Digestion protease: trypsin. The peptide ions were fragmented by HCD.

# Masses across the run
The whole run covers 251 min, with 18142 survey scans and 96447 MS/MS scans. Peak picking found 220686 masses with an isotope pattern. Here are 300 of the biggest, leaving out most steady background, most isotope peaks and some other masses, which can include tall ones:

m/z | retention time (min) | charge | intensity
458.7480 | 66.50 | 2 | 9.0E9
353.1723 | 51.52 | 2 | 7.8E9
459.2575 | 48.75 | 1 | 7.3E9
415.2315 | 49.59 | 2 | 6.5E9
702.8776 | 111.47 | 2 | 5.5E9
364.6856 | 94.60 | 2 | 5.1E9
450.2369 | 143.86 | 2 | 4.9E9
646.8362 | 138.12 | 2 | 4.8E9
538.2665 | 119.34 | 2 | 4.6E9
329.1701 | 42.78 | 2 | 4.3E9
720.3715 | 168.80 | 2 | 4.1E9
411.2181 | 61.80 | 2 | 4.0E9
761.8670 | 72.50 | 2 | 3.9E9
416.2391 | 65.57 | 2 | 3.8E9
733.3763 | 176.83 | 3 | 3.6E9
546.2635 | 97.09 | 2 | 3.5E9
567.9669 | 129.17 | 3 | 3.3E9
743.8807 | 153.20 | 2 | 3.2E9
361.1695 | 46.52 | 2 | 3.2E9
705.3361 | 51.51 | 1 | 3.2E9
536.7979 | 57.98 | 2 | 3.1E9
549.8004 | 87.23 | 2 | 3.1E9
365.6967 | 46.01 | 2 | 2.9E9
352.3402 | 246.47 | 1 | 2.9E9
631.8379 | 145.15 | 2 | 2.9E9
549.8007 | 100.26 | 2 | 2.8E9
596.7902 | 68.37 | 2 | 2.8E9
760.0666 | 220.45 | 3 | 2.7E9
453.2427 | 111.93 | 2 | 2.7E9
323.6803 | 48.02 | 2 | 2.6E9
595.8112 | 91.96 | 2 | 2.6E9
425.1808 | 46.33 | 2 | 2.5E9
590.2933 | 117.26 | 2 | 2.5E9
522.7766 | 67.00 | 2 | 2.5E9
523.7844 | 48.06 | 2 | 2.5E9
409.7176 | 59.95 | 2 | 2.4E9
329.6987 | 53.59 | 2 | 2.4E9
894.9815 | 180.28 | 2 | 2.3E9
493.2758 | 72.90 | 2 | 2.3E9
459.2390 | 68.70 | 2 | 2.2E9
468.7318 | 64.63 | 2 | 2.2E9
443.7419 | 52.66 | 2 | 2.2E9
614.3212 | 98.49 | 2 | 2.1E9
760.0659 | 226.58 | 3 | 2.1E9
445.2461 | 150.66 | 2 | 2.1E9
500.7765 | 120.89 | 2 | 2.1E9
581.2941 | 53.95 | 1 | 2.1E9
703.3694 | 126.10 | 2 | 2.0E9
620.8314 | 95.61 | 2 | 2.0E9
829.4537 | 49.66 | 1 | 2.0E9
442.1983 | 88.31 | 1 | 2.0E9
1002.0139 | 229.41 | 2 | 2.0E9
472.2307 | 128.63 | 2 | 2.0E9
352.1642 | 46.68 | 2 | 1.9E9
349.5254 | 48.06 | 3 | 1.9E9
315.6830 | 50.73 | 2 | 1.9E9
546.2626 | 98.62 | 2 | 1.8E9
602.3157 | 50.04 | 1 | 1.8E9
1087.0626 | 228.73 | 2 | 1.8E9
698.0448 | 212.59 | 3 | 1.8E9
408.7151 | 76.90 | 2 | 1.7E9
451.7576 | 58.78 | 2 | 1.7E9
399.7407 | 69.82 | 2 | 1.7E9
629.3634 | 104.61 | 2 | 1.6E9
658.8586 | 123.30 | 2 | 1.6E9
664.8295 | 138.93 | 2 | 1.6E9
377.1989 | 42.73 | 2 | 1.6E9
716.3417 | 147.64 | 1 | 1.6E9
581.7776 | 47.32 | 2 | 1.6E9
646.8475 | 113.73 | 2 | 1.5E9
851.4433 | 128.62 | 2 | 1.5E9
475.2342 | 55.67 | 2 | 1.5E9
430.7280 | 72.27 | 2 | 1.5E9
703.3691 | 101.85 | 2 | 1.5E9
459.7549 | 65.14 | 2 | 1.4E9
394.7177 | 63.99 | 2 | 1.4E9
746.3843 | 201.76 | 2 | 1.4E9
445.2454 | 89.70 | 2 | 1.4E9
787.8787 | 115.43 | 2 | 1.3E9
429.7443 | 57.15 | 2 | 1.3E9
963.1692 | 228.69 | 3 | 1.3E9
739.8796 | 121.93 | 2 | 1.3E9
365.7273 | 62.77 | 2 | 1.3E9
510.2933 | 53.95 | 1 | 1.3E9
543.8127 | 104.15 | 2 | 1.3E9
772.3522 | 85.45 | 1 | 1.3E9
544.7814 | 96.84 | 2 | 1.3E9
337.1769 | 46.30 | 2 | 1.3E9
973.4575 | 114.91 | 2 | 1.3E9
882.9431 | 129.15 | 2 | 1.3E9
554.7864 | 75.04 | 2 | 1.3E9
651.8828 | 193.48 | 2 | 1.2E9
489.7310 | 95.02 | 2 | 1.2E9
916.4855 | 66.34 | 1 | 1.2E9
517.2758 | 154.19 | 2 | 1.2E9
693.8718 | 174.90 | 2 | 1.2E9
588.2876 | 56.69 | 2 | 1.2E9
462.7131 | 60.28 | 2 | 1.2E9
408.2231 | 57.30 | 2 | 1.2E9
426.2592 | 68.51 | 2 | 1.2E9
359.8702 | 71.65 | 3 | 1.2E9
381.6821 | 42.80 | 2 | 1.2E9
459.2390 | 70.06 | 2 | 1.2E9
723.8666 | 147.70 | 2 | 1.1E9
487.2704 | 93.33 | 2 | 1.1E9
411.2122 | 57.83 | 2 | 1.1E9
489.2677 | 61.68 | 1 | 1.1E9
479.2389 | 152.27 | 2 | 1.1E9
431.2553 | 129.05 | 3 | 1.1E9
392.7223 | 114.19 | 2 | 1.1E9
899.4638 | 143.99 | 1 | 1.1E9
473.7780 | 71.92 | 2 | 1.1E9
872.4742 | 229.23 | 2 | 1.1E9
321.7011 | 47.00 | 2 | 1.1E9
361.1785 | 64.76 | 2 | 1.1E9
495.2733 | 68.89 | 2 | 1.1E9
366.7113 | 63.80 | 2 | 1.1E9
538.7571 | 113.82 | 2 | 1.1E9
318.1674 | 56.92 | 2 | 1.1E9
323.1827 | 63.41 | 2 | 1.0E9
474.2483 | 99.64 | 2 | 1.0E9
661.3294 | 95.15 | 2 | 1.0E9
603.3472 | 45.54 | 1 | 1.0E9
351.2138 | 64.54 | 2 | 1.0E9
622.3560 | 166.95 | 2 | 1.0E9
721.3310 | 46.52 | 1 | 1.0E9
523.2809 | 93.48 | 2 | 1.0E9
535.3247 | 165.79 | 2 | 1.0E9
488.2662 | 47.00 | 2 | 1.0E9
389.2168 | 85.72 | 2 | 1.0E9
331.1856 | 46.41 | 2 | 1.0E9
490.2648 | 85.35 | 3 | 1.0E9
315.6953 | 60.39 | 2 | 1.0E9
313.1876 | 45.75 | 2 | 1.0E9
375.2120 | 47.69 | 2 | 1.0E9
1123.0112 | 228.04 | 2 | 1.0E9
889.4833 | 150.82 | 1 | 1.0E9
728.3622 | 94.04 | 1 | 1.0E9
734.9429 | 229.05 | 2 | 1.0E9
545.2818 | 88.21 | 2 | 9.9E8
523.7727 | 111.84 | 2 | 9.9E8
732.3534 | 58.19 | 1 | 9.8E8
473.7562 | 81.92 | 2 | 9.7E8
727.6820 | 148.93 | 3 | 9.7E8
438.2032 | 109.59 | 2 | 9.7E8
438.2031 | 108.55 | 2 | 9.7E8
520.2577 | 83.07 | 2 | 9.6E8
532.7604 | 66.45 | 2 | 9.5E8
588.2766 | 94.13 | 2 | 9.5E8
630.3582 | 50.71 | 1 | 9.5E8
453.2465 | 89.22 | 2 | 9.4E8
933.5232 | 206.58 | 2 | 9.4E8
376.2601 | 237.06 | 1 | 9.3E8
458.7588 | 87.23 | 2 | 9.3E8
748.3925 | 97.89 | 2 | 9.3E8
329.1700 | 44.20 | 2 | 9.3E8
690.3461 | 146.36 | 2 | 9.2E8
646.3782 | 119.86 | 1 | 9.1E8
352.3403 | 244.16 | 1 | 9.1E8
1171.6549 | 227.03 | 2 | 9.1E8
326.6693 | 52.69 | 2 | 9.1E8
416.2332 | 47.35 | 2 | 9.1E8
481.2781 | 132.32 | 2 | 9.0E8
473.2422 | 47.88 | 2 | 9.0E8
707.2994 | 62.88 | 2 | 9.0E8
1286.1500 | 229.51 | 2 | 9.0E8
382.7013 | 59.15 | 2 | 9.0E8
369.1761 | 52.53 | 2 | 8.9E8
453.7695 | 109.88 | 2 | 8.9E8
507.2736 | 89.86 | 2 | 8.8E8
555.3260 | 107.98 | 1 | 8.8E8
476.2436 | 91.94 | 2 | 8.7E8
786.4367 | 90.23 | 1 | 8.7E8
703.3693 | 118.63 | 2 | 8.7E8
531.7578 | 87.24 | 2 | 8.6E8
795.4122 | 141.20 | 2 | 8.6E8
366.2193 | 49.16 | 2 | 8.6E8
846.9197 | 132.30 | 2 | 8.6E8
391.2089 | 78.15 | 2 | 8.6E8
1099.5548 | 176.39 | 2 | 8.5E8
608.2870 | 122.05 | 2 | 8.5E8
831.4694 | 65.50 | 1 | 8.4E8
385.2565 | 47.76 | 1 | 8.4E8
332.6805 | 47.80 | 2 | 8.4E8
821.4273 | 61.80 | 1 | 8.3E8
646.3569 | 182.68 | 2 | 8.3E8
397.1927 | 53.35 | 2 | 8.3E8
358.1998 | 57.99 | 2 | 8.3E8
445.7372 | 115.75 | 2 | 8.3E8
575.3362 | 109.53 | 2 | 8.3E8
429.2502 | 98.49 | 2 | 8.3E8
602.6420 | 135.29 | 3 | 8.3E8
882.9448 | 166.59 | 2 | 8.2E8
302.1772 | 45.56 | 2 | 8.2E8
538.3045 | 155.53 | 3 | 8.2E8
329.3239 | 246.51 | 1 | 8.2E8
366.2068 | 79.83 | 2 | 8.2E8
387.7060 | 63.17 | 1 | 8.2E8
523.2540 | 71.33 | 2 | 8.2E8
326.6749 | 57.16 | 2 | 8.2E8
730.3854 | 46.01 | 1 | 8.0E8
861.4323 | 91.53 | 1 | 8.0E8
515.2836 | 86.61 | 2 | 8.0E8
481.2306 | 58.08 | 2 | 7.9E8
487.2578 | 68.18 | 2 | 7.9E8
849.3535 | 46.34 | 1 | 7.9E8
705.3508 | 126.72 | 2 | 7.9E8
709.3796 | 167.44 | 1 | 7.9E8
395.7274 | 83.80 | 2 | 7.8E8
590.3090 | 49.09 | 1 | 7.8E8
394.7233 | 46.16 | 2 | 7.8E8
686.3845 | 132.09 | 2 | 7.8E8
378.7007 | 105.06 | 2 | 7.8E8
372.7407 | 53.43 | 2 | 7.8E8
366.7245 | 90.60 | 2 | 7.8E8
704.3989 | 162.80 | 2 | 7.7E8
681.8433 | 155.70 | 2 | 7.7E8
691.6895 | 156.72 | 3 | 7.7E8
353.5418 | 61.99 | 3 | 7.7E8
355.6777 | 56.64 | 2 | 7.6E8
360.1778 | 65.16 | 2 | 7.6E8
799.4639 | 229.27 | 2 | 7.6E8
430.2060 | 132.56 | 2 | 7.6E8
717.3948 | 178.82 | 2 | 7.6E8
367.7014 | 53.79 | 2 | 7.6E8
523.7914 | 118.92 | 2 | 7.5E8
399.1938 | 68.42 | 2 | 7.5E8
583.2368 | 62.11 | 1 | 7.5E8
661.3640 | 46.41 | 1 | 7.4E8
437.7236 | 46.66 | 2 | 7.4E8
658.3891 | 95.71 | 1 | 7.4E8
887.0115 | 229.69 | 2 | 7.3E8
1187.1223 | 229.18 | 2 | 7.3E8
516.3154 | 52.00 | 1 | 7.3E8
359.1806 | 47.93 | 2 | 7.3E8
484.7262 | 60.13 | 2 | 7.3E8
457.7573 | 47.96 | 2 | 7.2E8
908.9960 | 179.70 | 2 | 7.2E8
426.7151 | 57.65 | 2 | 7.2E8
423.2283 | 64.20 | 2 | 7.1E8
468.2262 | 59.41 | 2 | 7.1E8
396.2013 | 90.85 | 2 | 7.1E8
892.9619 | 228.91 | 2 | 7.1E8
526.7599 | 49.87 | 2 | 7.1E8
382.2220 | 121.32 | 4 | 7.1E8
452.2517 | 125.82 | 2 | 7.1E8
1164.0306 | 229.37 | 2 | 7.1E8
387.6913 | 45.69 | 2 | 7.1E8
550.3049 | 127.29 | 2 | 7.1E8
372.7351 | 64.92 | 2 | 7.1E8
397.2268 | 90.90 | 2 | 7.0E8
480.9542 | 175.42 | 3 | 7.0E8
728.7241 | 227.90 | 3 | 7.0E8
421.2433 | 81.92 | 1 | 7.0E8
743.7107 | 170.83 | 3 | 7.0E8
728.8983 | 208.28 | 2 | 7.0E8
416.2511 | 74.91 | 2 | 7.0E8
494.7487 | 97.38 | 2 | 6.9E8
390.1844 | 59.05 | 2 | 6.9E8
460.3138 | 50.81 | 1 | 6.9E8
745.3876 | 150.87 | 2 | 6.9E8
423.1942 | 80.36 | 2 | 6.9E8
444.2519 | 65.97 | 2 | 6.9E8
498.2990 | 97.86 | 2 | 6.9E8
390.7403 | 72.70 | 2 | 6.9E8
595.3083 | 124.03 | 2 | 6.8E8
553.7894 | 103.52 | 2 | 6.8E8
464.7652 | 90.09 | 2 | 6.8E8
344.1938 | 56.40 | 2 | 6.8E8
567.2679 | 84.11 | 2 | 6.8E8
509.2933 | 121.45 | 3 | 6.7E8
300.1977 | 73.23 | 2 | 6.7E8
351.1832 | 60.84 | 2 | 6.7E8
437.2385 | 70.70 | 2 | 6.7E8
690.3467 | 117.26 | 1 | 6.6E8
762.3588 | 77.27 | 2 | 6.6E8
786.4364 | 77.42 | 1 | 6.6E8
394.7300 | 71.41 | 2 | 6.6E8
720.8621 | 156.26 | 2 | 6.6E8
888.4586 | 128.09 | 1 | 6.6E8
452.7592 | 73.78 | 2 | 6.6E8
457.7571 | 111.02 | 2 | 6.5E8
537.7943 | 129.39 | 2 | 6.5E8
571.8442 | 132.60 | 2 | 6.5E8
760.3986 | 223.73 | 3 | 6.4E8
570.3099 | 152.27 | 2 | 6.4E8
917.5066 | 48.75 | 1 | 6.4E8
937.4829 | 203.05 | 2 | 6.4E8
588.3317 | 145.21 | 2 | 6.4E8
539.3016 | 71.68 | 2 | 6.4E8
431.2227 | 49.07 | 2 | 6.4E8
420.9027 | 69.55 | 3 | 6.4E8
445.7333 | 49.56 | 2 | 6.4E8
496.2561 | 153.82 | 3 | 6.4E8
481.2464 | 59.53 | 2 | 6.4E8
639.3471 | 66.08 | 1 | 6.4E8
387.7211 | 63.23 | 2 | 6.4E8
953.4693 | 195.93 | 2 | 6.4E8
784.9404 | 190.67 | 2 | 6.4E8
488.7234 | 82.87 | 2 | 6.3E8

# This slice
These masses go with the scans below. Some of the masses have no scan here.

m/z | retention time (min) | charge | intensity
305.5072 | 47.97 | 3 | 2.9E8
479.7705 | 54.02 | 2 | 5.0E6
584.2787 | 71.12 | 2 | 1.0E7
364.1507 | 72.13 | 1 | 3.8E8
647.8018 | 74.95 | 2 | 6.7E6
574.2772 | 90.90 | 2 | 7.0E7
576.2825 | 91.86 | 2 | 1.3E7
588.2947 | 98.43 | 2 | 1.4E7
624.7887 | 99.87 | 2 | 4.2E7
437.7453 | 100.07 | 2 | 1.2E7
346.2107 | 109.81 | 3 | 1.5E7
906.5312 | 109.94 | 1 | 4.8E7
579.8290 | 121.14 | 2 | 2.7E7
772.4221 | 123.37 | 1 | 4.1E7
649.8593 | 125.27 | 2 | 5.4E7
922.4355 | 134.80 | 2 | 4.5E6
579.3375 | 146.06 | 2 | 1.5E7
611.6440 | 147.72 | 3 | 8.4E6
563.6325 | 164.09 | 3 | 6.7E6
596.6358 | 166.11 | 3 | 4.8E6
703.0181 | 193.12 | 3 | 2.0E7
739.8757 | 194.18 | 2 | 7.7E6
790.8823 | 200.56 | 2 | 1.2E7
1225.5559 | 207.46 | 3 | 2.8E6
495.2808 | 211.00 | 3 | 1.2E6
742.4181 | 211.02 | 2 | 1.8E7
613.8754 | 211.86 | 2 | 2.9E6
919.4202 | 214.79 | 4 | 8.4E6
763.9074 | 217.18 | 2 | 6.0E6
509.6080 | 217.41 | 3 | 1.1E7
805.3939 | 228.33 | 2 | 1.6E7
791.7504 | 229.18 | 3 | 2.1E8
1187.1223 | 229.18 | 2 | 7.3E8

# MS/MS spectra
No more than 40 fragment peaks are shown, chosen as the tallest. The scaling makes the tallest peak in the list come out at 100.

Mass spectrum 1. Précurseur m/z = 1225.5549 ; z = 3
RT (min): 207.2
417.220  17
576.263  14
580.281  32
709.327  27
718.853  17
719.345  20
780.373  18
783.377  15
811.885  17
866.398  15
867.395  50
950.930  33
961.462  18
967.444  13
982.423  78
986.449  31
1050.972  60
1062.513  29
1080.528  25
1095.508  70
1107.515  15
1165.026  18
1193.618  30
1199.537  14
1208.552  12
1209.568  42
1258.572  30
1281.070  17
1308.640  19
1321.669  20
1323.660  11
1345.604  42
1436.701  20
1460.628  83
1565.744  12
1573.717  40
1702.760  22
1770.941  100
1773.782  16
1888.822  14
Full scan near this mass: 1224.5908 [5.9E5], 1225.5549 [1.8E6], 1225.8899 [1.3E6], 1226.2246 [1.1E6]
Peak identities:
- y3, 417.22
- y4, 580.28
- y5, 709.33
- y7, 867.40
- y8, 982.42
- y9, 1095.51
- y22-H2O++, 1281.07
Best match: AEM[+15.9949]LHHFTILQEQGYDAEIDSLIDSAEYQNR with a sodium ion in place of a proton (+21.982 Da) (unlocalised) [0.30]

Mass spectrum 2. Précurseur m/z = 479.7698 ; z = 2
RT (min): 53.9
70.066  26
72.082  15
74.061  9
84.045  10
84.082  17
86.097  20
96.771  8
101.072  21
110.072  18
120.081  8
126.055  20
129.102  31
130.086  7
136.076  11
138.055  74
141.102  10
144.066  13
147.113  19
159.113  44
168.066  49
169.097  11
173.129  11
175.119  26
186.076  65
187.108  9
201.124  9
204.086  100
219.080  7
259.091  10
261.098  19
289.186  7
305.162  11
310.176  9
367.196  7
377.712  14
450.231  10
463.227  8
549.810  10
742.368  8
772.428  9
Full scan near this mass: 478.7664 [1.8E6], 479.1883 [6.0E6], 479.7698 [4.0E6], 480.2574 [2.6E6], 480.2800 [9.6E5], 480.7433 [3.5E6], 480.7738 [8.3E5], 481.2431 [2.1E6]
Peak identities:
- y1, 147.11
- y3, 289.19
- y7, 772.43
- b2, 187.11
- y1-H2O, 129.10
- y1-NH3, 130.09
- y2-NH3, 201.12
- b2-H2O, 169.10
- a2, 159.11
- V immonium, 72.08
- Q-NH3 immonium, 84.05
- K-NH3 immonium, 84.08
- Q immonium, 101.07
Best match: SVQQQVAAK [0.40]

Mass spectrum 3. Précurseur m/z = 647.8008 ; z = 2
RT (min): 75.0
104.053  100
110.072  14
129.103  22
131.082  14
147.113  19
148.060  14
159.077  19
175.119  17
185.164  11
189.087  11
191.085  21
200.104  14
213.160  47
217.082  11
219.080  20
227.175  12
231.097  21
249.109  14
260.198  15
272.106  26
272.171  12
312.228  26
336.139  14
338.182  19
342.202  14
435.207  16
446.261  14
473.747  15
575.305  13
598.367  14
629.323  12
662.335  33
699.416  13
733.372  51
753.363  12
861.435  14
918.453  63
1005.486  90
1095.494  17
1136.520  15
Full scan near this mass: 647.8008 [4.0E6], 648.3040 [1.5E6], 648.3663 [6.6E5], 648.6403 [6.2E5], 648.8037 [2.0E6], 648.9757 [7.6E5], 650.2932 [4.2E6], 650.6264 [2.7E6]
Peak identities:
- y1, 147.11
- y2, 260.20
- y4, 446.26
- y5, 575.31
- y6, 662.34
- y7, 733.37
- y8, 861.44
- y9, 918.45
- y10, 1005.49
- y11, 1136.52
- b2, 159.08
- y1-H2O, 129.10
- b3-H2O, 272.11
- a2, 131.08
- internal SE-CO, 189.09
- internal SM-CO, 191.09
- internal QA, 200.10
- internal SE, 217.08
- internal SM, 219.08
- M immonium, 104.05
Best match: ASMSGQASEGELK [0.99]

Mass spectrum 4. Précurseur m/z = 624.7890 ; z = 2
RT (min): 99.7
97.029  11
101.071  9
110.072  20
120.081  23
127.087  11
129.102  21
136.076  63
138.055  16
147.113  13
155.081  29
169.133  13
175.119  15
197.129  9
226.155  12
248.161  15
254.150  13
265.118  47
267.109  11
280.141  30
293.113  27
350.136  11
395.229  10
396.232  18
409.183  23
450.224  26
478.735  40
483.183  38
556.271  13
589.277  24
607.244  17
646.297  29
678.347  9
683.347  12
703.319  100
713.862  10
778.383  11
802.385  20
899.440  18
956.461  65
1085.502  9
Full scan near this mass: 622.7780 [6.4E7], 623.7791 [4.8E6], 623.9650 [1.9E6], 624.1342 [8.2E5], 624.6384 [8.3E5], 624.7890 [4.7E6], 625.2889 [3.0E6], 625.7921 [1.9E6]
Peak identities:
- y5, 589.28
- y6, 646.30
- y7, 703.32
- y8, 802.39
- y9, 899.44
- y9++, 450.22
- y10, 956.46
- y10++, 478.74
- y11, 1085.50
- b2, 293.11
- b3, 350.14
- a2, 265.12
- internal GP-CO, 127.09
- internal GP, 155.08
- internal PV-CO, 169.13
- internal PV, 197.13
- internal GPV, 254.15
- Y immonium, 136.08
Best match: YEGPVGGPGMRE [0.99]

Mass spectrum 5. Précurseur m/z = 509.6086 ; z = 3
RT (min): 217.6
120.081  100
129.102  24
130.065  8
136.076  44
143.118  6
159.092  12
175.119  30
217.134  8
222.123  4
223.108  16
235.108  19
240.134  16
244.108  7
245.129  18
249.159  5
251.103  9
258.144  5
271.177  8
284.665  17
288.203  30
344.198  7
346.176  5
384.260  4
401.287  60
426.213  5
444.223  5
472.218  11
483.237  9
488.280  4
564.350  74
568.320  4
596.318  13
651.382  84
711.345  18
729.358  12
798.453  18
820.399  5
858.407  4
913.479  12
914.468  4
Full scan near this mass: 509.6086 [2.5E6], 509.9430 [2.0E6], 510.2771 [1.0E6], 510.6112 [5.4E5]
Peak identities:
- y1, 175.12
- y2, 288.20
- y3, 401.29
- y4, 564.35
- y5, 651.38
- y6, 798.45
- y7, 913.48
- b2, 258.14
- b3, 444.22
- b6, 729.36
- y2-NH3, 271.18
- y3-NH3, 384.26
- b2-H2O, 240.13
- b3-H2O, 426.21
- b4-H2O, 483.24
- b5-H2O, 596.32
- b6-H2O, 711.35
- b7-H2O, 858.41
- internal SY-CO, 223.11
- internal FS, 235.11
- internal WG, 244.11
- internal SY, 251.10
- internal WGID, 472.22
- F immonium, 120.08
- Y immonium, 136.08
- W immonium, 159.09
Best match: EKWGIDFSYLLR [0.99]

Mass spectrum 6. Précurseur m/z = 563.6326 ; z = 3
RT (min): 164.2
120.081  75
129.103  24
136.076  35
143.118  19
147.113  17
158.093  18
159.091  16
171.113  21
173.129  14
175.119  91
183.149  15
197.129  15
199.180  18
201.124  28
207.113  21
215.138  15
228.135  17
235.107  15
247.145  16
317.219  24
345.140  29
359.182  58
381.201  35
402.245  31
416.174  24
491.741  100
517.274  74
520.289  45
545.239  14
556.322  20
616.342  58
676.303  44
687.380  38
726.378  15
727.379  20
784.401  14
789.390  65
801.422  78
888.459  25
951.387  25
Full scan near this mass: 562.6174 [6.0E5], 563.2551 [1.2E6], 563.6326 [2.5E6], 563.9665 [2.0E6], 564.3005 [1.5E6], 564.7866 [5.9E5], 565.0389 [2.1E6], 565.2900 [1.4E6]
Peak identities:
- y1, 175.12
- y3, 402.25
- y4, 517.27
- y5, 616.34
- y6, 687.38
- y7, 801.42
- b5, 676.30
- b6, 789.39
- b7, 888.46
- y1-NH3, 158.09
- y7-NH3, 784.40
- a2, 235.11
- internal AV-CO, 143.12
- internal AV, 171.11
- internal QV, 228.14
- F immonium, 120.08
Best match: FDRQELVNAVDQVR [0.99]

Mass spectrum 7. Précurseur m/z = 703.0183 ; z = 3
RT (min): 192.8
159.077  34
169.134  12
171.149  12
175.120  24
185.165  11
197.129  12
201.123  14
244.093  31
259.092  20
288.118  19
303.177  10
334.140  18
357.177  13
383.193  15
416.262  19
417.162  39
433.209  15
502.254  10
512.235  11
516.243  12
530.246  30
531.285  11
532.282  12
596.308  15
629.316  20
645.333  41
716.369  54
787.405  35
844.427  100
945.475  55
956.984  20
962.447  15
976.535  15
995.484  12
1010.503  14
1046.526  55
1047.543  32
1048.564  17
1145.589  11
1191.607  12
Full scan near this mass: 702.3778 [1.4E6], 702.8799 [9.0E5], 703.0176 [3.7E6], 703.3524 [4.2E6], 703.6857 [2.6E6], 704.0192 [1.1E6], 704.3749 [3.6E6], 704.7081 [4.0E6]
Peak identities: -
Best match: not identified

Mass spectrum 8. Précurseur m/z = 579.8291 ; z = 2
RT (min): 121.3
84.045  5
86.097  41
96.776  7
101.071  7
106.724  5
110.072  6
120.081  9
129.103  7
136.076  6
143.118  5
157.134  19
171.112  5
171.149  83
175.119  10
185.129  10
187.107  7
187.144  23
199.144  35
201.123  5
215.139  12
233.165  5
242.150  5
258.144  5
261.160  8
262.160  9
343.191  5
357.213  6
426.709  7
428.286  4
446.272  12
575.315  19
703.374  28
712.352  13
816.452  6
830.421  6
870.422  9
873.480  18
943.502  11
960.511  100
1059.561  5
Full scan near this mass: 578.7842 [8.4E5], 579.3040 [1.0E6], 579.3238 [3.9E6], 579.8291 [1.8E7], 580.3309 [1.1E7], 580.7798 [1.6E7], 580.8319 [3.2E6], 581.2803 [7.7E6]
Peak identities:
- y1, 175.12
- y4, 446.27
- y5, 575.32
- y6, 703.37
- y7, 816.45
- y8, 873.48
- y9, 960.51
- b2, 199.14
- a2, 171.15
- internal GL-CO, 143.12
- internal AI-CO, 157.13
- internal GL, 171.11
- internal AI, 185.13
- internal VS, 187.11
- internal IS, 201.12
- internal LQ, 242.15
- internal SGL, 258.14
- internal VSGL, 357.21
- E-H2O immonium, 84.05
- L/I immonium, 86.10
- Q immonium, 101.07
Best match: VVSGLQEAISR [0.99]

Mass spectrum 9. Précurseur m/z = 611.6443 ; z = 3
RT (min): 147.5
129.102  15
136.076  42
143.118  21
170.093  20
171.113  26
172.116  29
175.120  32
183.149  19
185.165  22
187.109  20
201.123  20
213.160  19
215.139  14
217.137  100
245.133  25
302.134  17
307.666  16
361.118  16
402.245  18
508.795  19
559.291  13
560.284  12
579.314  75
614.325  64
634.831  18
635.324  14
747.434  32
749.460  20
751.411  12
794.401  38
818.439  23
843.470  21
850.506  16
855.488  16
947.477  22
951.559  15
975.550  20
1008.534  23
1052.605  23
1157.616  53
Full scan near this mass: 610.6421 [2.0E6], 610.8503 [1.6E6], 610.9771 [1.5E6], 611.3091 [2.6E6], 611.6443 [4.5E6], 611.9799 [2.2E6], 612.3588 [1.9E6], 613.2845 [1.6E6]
Peak identities:
- y1, 175.12
- y7, 818.44
- y8, 947.48
- y10, 1157.62
- y10++, 579.31
- y14++, 794.40
- b2, 245.13
- y11-H2O++, 634.83
- y11-NH3++, 635.32
- a2, 217.14
- internal SDV, 302.13
Best match: MLSDVEPLEAESLKDR picked at isotope +1 [0.90]

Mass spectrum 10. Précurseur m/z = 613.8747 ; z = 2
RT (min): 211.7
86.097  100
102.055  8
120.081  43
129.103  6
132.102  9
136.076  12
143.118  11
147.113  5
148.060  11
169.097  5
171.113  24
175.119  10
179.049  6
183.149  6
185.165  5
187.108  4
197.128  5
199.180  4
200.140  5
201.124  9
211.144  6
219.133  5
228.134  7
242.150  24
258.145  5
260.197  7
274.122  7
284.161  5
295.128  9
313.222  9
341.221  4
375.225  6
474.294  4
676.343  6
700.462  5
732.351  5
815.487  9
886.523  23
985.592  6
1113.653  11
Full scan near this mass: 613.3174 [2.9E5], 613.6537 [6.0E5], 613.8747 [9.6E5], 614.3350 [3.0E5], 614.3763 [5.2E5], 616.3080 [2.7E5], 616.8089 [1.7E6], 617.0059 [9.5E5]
Peak identities:
- y1, 147.11
- y2, 260.20
- y3, 375.23
- y4, 474.29
- y6, 700.46
- y7, 815.49
- y8, 886.52
- y9, 985.59
- y11, 1113.65
- b2, 171.11
- b3, 242.15
- b4, 341.22
- y1-H2O, 129.10
- a2, 143.12
- a4, 313.22
- internal GAV, 228.13
- L/I immonium, 86.10
Best match: IGAVADLLVDLK [0.99]

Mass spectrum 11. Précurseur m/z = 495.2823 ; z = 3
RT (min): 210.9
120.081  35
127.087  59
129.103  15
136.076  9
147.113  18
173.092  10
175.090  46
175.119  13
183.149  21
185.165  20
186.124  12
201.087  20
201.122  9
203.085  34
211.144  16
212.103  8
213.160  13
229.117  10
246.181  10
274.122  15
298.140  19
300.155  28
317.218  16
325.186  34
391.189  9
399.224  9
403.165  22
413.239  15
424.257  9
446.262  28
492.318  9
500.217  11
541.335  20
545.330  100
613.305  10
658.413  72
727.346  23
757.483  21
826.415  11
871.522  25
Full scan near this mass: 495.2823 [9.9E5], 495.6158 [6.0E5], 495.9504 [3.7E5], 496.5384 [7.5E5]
Peak identities:
- y1, 147.11
- y2, 246.18
- y3, 317.22
- y4, 446.26
- y5, 545.33
- y6, 658.41
- y7, 757.48
- y8, 871.52
- y10++, 541.34
- b2, 203.09
- b3, 274.12
- b4, 403.17
- b5, 500.22
- b6, 613.31
- b7, 727.35
- b8, 826.42
- y1-H2O, 129.10
- a2, 175.09
- internal AE-CO, 173.09
- internal PL-CO, 183.15
- internal VI-CO, 185.17
- internal AE, 201.09
- internal VE-CO, 201.12
- internal PL, 211.14
- internal VI, 213.16
- internal VE, 229.12
- internal AEP, 298.14
- internal VEA, 300.16
- internal PLN, 325.19
- internal VEAV, 399.22
- internal IVEA, 413.24
- internal PLNV, 424.26
Best match: AMAEPLNVIVEAVK [0.99]

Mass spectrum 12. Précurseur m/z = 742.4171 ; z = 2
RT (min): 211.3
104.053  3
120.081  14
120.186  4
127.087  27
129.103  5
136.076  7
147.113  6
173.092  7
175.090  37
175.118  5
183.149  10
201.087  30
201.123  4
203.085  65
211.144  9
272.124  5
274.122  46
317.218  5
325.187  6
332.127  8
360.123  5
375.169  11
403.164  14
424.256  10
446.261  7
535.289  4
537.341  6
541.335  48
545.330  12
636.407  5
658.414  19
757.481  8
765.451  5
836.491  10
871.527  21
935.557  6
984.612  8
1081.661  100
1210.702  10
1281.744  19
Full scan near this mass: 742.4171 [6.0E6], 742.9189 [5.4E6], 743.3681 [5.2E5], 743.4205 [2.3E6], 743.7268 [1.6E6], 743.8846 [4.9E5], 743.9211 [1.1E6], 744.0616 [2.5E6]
The same neutral mass as scan 11, at another charge and at about the same time. The peaks in common include scan 11's y1, y3, y4, y5, y6, y7, y8 and y10++.
Peak identities:
- y1, 147.11
- y3, 317.22
- y4, 446.26
- y5, 545.33
- y6, 658.41
- y7, 757.48
- y8, 871.53
- y9, 984.61
- y10, 1081.66
- y10++, 541.34
- y11, 1210.70
- y12, 1281.74
- b2, 203.09
- b3, 274.12
- b4, 403.16
- y1-H2O, 129.10
- a2, 175.09
- a4, 375.17
- internal AE-CO, 173.09
- internal PL-CO, 183.15
- internal AE, 201.09
- internal PL, 211.14
- internal PLN, 325.19
- internal MAE, 332.13
- internal PLNV, 424.26
- internal PLNVI, 537.34
- internal PLNVIV, 636.41
- M immonium, 104.05
Best match: AMAEPLNVIVEAVK [0.99]

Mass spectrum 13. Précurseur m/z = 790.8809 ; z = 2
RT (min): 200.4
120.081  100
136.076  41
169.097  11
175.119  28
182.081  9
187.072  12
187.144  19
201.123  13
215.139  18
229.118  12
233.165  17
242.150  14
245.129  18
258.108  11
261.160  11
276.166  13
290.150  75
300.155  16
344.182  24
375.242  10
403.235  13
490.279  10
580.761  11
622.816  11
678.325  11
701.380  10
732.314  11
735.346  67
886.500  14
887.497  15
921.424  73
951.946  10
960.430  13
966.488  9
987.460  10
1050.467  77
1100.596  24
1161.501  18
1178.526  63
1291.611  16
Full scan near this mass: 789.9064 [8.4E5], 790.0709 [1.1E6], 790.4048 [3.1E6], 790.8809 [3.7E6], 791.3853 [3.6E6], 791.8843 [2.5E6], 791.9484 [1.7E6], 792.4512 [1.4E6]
Peak identities: -
Best match: unidentified

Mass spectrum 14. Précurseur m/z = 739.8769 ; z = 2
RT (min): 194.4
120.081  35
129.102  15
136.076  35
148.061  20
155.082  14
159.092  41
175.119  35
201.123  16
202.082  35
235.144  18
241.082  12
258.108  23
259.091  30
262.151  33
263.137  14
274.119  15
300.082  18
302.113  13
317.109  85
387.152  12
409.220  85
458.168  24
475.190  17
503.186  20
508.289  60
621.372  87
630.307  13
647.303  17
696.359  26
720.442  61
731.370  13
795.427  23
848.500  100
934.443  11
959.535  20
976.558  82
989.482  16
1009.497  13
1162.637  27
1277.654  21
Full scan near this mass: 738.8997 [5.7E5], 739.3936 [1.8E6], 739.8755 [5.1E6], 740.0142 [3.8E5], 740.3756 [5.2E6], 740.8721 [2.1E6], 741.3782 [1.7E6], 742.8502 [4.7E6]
Peak identities:
- y1, 175.12
- y2, 262.15
- y3, 409.22
- y4, 508.29
- y5, 621.37
- y6, 720.44
- y7, 848.50
- F immonium, 120.08
- W immonium, 159.09
Best match: TND[+57.0215]WGQVLVFSR [0.65] or [+57.0215]-TNDWGQVLVFSR [0.05]
The peaks do not settle the modification site.

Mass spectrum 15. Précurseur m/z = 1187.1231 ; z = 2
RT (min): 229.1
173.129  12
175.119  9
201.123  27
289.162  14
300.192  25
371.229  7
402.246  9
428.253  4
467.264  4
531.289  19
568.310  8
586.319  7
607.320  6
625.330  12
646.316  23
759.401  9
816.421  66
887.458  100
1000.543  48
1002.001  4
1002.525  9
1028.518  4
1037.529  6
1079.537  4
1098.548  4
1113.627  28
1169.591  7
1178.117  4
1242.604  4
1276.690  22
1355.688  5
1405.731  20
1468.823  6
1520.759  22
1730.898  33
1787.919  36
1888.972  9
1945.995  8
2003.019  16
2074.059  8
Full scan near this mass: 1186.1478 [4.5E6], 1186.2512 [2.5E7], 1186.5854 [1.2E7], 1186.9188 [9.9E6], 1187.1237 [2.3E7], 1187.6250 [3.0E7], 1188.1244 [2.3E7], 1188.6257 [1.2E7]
Peak identities:
- y1, 175.12
- y2, 289.16
- y3, 402.25
- y4, 531.29
- y5, 646.32
- y6, 759.40
- y7, 816.42
- y8, 887.46
- y9, 1000.54
- y10, 1113.63
- y11, 1276.69
- y12, 1405.73
- y13, 1520.76
- y15, 1730.90
- y16, 1787.92
- y17, 1888.97
- y18, 1946.00
- y19, 2003.02
- y19++, 1002.00
- y20, 2074.06
- y20++, 1037.53
- b2, 201.12
- b3, 300.19
- b4, 371.23
- b5, 428.25
- b7, 586.32
- y20-H2O++, 1028.52
- b6-H2O, 467.26
- b7-H2O, 568.31
- b8-H2O, 625.33
- b12-H2O, 1079.54
- b13-H2O, 1242.60
- b14-H2O, 1355.69
- a2, 173.13
- prec-H2O++, 1178.12
Best match: SLVAGGTGPLDEYLIAGLDEINR [0.99]

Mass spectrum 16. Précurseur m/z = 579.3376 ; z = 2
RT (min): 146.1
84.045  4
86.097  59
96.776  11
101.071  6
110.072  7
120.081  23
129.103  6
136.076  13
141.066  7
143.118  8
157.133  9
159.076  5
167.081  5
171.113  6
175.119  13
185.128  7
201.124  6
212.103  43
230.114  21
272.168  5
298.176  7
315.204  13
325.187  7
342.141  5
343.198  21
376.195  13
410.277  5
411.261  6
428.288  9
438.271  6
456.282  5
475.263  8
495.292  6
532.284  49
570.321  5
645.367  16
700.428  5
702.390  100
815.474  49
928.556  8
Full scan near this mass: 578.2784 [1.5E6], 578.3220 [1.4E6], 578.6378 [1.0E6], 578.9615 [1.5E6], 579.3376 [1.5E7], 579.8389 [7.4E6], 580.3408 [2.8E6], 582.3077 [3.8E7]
Peak identities:
- y1, 175.12
- y4, 376.20
- y5, 475.26
- y6, 532.28
- y7, 645.37
- y8, 702.39
- y9, 815.47
- y10, 928.56
- b2, 159.08
- b3, 230.11
- b4, 343.20
- b5, 456.28
- b2-H2O, 141.07
- b3-H2O, 212.10
- b4-H2O, 325.19
- b5-H2O, 438.27
- b6-H2O, 495.29
- a4, 315.20
- a5, 428.29
- internal LG-CO, 143.12
- internal AL-CO, 157.13
- internal LG, 171.11
- internal AL, 185.13
- L/I immonium, 86.10
Best match: GTALLGIGVGSGR [0.99]

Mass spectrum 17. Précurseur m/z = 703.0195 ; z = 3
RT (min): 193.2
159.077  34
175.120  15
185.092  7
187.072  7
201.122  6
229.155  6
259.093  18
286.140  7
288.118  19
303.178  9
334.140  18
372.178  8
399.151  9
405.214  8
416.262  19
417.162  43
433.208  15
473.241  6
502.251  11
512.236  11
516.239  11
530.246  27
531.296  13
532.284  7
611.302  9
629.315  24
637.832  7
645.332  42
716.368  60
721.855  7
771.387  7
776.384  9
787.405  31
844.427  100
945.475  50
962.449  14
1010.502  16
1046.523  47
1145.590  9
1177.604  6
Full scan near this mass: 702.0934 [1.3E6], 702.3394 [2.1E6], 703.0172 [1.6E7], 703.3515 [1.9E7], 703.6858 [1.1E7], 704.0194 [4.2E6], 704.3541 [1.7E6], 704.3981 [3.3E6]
Peak identities: -
Best match: no peptide assigned

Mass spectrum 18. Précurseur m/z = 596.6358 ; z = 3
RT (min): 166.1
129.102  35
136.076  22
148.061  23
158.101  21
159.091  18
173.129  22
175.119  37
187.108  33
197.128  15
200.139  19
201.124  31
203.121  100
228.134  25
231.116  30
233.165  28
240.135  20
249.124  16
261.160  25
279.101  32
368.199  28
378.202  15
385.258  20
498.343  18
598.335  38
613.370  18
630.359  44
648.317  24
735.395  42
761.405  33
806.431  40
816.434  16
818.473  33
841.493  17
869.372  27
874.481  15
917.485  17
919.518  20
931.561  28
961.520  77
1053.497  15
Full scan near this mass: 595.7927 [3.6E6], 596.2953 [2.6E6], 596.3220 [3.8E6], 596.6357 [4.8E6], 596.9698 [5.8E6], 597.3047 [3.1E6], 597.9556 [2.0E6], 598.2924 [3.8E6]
Peak identities:
- y1, 175.12
- y4, 598.34
- y5, 735.40
- y5++, 368.20
- y6, 806.43
- y7, 919.52
- b9, 869.37
- b11, 1053.50
- Y immonium, 136.08
Best match: HGDLNSSSALAHYLFR [0.90]

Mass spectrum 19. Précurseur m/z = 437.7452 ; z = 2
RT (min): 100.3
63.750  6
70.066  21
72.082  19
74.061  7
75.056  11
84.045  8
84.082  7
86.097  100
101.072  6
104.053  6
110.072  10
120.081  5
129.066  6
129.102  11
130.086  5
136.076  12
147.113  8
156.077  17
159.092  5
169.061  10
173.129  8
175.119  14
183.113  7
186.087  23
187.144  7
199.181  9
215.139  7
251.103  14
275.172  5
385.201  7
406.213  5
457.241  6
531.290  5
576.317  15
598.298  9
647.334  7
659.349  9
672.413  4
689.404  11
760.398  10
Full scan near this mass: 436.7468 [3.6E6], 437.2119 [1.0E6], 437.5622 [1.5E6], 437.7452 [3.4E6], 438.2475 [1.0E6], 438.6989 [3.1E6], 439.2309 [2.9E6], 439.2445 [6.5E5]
Peak identities:
- y1, 147.11
- y3, 275.17
- y4, 406.21
- y6, 576.32
- y7, 689.40
- b2, 186.09
- y1-H2O, 129.10
- y1-NH3, 130.09
- b2-NH3, 169.06
- internal GA, 129.07
- Q-NH3 immonium, 84.05
- K-NH3 immonium, 84.08
- L/I immonium, 86.10
- Q immonium, 101.07
- M immonium, 104.05
Best match: GQIGLMGAK [0.99]

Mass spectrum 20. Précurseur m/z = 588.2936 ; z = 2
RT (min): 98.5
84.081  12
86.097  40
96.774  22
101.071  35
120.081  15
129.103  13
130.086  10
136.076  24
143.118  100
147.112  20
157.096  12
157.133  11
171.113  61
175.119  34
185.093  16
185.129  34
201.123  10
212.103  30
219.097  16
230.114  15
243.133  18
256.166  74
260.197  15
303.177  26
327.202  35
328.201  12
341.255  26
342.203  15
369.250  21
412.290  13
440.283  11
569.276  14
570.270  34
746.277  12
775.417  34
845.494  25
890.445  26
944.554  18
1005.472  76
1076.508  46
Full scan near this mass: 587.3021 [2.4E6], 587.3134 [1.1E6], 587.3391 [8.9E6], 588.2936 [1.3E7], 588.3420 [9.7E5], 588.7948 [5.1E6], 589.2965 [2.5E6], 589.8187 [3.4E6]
Peak identities:
- y1, 147.11
- y2, 260.20
- y7, 775.42
- y8, 890.45
- y9, 1005.47
- y10, 1076.51
- b2, 171.11
- y1-H2O, 129.10
- y1-NH3, 130.09
- a2, 143.12
- K-NH3 immonium, 84.08
- L/I immonium, 86.10
Best match: VADDGSEELLK [0.99]

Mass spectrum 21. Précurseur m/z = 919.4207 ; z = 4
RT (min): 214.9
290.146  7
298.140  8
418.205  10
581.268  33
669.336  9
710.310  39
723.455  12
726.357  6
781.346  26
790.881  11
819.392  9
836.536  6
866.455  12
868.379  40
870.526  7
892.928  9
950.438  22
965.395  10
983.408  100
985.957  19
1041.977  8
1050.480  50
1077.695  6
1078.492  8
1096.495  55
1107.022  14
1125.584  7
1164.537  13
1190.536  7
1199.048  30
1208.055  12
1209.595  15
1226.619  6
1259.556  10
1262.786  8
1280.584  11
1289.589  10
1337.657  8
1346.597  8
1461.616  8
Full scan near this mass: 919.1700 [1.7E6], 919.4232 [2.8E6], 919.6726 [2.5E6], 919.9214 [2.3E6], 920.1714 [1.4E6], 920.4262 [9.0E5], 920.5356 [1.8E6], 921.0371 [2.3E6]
Peak identities: -
Best match: no confident match

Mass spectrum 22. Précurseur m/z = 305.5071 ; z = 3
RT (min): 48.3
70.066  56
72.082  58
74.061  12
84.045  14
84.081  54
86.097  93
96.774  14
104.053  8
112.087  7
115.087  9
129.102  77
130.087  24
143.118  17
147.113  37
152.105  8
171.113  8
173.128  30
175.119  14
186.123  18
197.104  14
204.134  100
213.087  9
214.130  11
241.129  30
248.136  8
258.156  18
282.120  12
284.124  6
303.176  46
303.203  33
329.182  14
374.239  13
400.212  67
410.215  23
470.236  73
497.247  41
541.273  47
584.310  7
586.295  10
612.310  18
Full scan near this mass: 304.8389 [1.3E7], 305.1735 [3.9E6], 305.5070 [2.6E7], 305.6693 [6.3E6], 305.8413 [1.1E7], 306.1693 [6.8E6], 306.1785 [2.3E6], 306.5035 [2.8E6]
Peak identities: -
Best match: no reliable match

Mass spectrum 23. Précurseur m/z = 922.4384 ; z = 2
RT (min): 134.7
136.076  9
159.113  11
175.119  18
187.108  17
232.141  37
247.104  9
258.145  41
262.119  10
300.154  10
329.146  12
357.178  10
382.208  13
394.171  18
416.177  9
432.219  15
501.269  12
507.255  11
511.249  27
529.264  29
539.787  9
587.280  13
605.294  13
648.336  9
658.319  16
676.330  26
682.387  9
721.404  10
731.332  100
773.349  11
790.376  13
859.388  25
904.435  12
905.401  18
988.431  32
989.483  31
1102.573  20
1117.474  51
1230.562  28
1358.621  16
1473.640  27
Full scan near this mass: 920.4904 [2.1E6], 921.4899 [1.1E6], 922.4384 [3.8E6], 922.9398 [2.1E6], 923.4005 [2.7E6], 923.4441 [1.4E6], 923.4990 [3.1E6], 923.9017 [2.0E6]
Peak identities:
- y1, 175.12
- y4, 432.22
- y7, 731.33
- y8, 859.39
- y9, 988.43
- y10, 1117.47
- y11, 1230.56
- y12, 1358.62
- y13, 1473.64
- b2, 187.11
- b3, 258.15
- a2, 159.11
- internal ALD, 300.15
- internal LDQ, 357.18
Best match: SVALDQLEEQPSDAADR [0.99]

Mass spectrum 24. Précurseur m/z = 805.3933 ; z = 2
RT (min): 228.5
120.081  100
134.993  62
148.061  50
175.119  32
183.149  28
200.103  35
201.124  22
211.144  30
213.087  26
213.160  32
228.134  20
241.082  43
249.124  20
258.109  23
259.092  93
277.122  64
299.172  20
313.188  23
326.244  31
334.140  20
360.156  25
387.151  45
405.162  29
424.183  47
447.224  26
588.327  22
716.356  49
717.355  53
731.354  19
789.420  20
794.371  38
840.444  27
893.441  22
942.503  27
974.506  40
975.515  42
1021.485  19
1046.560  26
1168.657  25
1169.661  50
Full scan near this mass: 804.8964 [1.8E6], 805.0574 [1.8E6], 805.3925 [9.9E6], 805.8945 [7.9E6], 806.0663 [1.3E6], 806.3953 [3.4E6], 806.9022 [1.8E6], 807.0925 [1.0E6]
Peak identities:
- y1, 148.06
- y3, 405.16
- y6, 717.36
- b2, 277.12
- b3, 424.18
- b7, 794.37
- b8, 893.44
- b9, 1021.49
- y2-H2O, 259.09
- y3-H2O, 387.15
- a2, 249.12
- internal AQ, 200.10
- internal VQ, 228.13
- internal QE, 258.11
- internal AVQ, 299.17
- internal QLA, 313.19
- internal EFVA, 447.22
- F immonium, 120.08
Best match: FEFVAEAVQLAQEE [0.99]

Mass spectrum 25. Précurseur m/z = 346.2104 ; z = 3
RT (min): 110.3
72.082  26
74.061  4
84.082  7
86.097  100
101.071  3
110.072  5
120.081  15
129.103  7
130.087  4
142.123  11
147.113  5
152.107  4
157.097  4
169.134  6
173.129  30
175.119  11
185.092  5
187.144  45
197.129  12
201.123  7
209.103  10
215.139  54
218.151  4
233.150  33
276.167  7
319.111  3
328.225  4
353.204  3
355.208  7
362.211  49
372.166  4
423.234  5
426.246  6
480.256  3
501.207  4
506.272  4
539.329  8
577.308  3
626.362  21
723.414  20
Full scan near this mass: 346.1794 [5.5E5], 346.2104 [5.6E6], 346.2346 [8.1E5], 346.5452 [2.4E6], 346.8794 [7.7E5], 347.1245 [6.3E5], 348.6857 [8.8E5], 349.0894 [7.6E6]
Peak identities:
- y1, 147.11
- y1++, 74.06
- y2, 218.15
- y3, 355.21
- y4, 426.25
- y5, 539.33
- y6, 626.36
- y7, 723.41
- y7++, 362.21
- b2, 215.14
- y1-H2O, 129.10
- y1-NH3, 130.09
- y2-NH3, 201.12
- y7-H2O++, 353.20
- b2-H2O, 197.13
- a2, 187.14
- internal PS-CO, 157.10
- internal PS, 185.09
- internal AH, 209.10
- internal PSLAH, 506.27
- internal PSLAHA, 577.31
- V immonium, 72.08
- K-NH3 immonium, 84.08
- L/I immonium, 86.10
- H immonium, 110.07
Best match: LTVPSLAHAK [0.99]

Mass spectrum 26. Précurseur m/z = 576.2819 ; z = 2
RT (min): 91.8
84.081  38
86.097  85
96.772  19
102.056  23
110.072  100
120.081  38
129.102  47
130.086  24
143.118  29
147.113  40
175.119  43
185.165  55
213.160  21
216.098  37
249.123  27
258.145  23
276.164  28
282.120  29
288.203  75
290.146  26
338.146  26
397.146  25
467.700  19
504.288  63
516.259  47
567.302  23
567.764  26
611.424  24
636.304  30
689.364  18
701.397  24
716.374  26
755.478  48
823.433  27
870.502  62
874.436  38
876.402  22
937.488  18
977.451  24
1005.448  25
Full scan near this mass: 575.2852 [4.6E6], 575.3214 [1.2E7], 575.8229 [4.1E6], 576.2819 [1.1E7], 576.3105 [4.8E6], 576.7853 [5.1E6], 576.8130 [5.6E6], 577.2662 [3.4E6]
Peak identities:
- y1, 147.11
- y5, 636.30
- b4, 516.26
- b6, 716.37
- b7, 876.40
- b8, 1005.45
- y1-H2O, 129.10
- y1-NH3, 130.09
- y2-H2O, 258.15
- y8-H2O, 977.45
- prec-NH3++, 567.76
- K-NH3 immonium, 84.08
- L/I immonium, 86.10
- E immonium, 102.06
Best match: RMLDLSC[+57.0215]EK [0.99]

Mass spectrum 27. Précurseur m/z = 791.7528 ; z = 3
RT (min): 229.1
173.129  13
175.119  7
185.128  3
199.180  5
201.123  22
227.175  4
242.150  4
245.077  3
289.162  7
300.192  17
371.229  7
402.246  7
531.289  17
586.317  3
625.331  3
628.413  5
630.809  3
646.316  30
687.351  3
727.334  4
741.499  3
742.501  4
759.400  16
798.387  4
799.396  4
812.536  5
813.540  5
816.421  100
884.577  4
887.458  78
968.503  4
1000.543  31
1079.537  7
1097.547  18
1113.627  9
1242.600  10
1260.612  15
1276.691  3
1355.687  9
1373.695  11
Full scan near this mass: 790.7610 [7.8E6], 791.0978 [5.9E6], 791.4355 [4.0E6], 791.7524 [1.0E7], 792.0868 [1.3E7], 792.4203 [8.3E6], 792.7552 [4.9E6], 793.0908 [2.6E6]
The same neutral mass as scan 15, at another charge and at about the same time. Shared peaks include scan 15's y4, y5, y6, y7, y8, y9, y10 and y11.
Peak identities:
- y1, 175.12
- y2, 289.16
- y3, 402.25
- y4, 531.29
- y5, 646.32
- y6, 759.40
- y7, 816.42
- y8, 887.46
- y9, 1000.54
- y10, 1113.63
- y11, 1276.69
- b2, 201.12
- b3, 300.19
- b4, 371.23
- b7, 586.32
- b11, 968.50
- b12, 1097.55
- b13, 1260.61
- b14, 1373.70
- y7-NH3, 799.40
- b8-H2O, 625.33
- b12-H2O, 1079.54
- b13-H2O, 1242.60
- b14-H2O, 1355.69
- a2, 173.13
- internal IA, 185.13
- internal LI-CO, 199.18
- internal LI, 227.18
- internal IAG, 242.15
- internal DE, 245.08
Best match: SLVAGGTGPLDEYLIAGLDEINR [0.99]

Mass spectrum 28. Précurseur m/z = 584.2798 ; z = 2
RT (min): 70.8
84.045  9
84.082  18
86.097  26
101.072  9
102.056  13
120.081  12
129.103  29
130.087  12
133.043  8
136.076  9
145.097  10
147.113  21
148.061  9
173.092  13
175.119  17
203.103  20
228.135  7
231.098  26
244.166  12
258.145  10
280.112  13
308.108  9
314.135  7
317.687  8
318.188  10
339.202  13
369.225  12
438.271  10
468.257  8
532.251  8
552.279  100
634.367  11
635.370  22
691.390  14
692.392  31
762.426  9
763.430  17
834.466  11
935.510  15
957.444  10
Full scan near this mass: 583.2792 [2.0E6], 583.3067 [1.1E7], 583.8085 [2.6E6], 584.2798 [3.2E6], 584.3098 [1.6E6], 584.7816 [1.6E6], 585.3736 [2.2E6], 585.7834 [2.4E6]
Peak identities:
- y1, 147.11
- b4, 532.25
- y1-H2O, 129.10
- y1-NH3, 130.09
- y2-H2O, 258.15
- b4-CH4SO, 468.26
- b8-CH4SO, 957.44
- prec-CH4SO++, 552.28
- E-H2O immonium, 84.05
- K-NH3 immonium, 84.08
- L/I immonium, 86.10
- E immonium, 102.06
- C(cam) immonium, 133.04
Best match: RM[+15.9949]LDLSC[+57.0215]EK [0.90]

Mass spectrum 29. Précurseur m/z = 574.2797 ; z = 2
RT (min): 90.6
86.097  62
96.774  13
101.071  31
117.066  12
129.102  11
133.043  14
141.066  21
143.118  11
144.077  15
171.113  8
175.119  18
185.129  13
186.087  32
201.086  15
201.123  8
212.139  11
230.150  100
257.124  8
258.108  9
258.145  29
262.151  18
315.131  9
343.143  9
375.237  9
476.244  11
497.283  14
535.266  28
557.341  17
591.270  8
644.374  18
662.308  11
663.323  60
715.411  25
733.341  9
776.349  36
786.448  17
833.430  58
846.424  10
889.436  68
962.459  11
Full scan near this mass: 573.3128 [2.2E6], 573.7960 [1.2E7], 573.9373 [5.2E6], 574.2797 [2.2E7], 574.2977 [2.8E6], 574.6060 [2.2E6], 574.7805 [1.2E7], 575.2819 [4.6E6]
Peak identities:
- y1, 175.12
- y2, 262.15
- y3, 375.24
- y4, 535.27
- y5, 663.32
- y7, 833.43
- b3, 186.09
- b4, 315.13
- internal GAE, 258.11
- L/I immonium, 86.10
- Q immonium, 101.07
- C(cam) immonium, 133.04
Best match: GGAEGIQC[+57.0215]LSR [0.99]

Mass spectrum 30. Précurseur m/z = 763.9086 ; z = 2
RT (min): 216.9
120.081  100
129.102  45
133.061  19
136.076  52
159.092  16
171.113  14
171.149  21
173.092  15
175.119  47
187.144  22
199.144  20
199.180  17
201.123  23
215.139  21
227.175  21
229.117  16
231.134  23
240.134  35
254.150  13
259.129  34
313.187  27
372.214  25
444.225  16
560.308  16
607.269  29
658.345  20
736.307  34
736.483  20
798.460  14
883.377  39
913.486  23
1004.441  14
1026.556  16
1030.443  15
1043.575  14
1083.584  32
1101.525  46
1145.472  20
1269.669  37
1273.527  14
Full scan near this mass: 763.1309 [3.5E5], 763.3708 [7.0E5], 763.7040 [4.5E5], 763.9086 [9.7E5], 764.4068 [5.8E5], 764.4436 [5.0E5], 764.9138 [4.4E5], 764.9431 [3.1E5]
Same neutral mass as scan 5, in a different charge state. Shared peaks include that scan's b3, y1, y6 and y7.
Peak identities:
- y1, 175.12
- y6, 798.46
- y7, 913.49
- y8, 1026.56
- y9, 1083.58
- y10, 1269.67
- b3, 444.23
- b2-H2O, 240.13
- F immonium, 120.08
- Y immonium, 136.08
- W immonium, 159.09
Best match: EKWGIDFSYLLR [0.99]

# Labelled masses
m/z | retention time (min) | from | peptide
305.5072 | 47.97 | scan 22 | not assigned
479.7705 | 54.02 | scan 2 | SVQQQVAAK (only a guess)
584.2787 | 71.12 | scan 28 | RM[+15.9949]LDLSC[+57.0215]EK
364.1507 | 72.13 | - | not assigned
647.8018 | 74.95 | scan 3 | ASMSGQASEGELK
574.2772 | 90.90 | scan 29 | GGAEGIQC[+57.0215]LSR
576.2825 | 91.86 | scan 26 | RMLDLSC[+57.0215]EK
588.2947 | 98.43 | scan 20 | VADDGSEELLK
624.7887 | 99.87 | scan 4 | YEGPVGGPGMRE
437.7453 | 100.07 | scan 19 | GQIGLMGAK
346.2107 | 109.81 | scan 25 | LTVPSLAHAK
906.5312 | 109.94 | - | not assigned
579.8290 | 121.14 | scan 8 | VVSGLQEAISR
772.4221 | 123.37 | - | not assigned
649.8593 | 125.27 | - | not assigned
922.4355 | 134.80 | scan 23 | SVALDQLEEQPSDAADR
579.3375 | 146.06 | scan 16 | GTALLGIGVGSGR
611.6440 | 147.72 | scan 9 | MLSDVEPLEAESLKDR picked at isotope +1
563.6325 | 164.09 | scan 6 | FDRQELVNAVDQVR
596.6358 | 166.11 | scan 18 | HGDLNSSSALAHYLFR
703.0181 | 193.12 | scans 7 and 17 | not assigned
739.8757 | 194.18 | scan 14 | TND[+57.0215]WGQVLVFSR (uncertain)
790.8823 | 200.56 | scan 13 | not assigned
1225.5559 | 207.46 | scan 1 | AEM[+15.9949]LHHFTILQEQGYDAEIDSLIDSAEYQNR with a sodium ion in place of a proton (+21.982 Da); the site is not settled (only a guess)
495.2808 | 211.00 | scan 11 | AMAEPLNVIVEAVK
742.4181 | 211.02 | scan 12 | AMAEPLNVIVEAVK
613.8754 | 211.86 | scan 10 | IGAVADLLVDLK
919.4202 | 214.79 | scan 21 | not assigned
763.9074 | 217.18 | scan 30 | EKWGIDFSYLLR
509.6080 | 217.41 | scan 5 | EKWGIDFSYLLR
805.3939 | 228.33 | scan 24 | FEFVAEAVQLAQEE
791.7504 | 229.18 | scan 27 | SLVAGGTGPLDEYLIAGLDEINR
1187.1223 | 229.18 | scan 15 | SLVAGGTGPLDEYLIAGLDEINR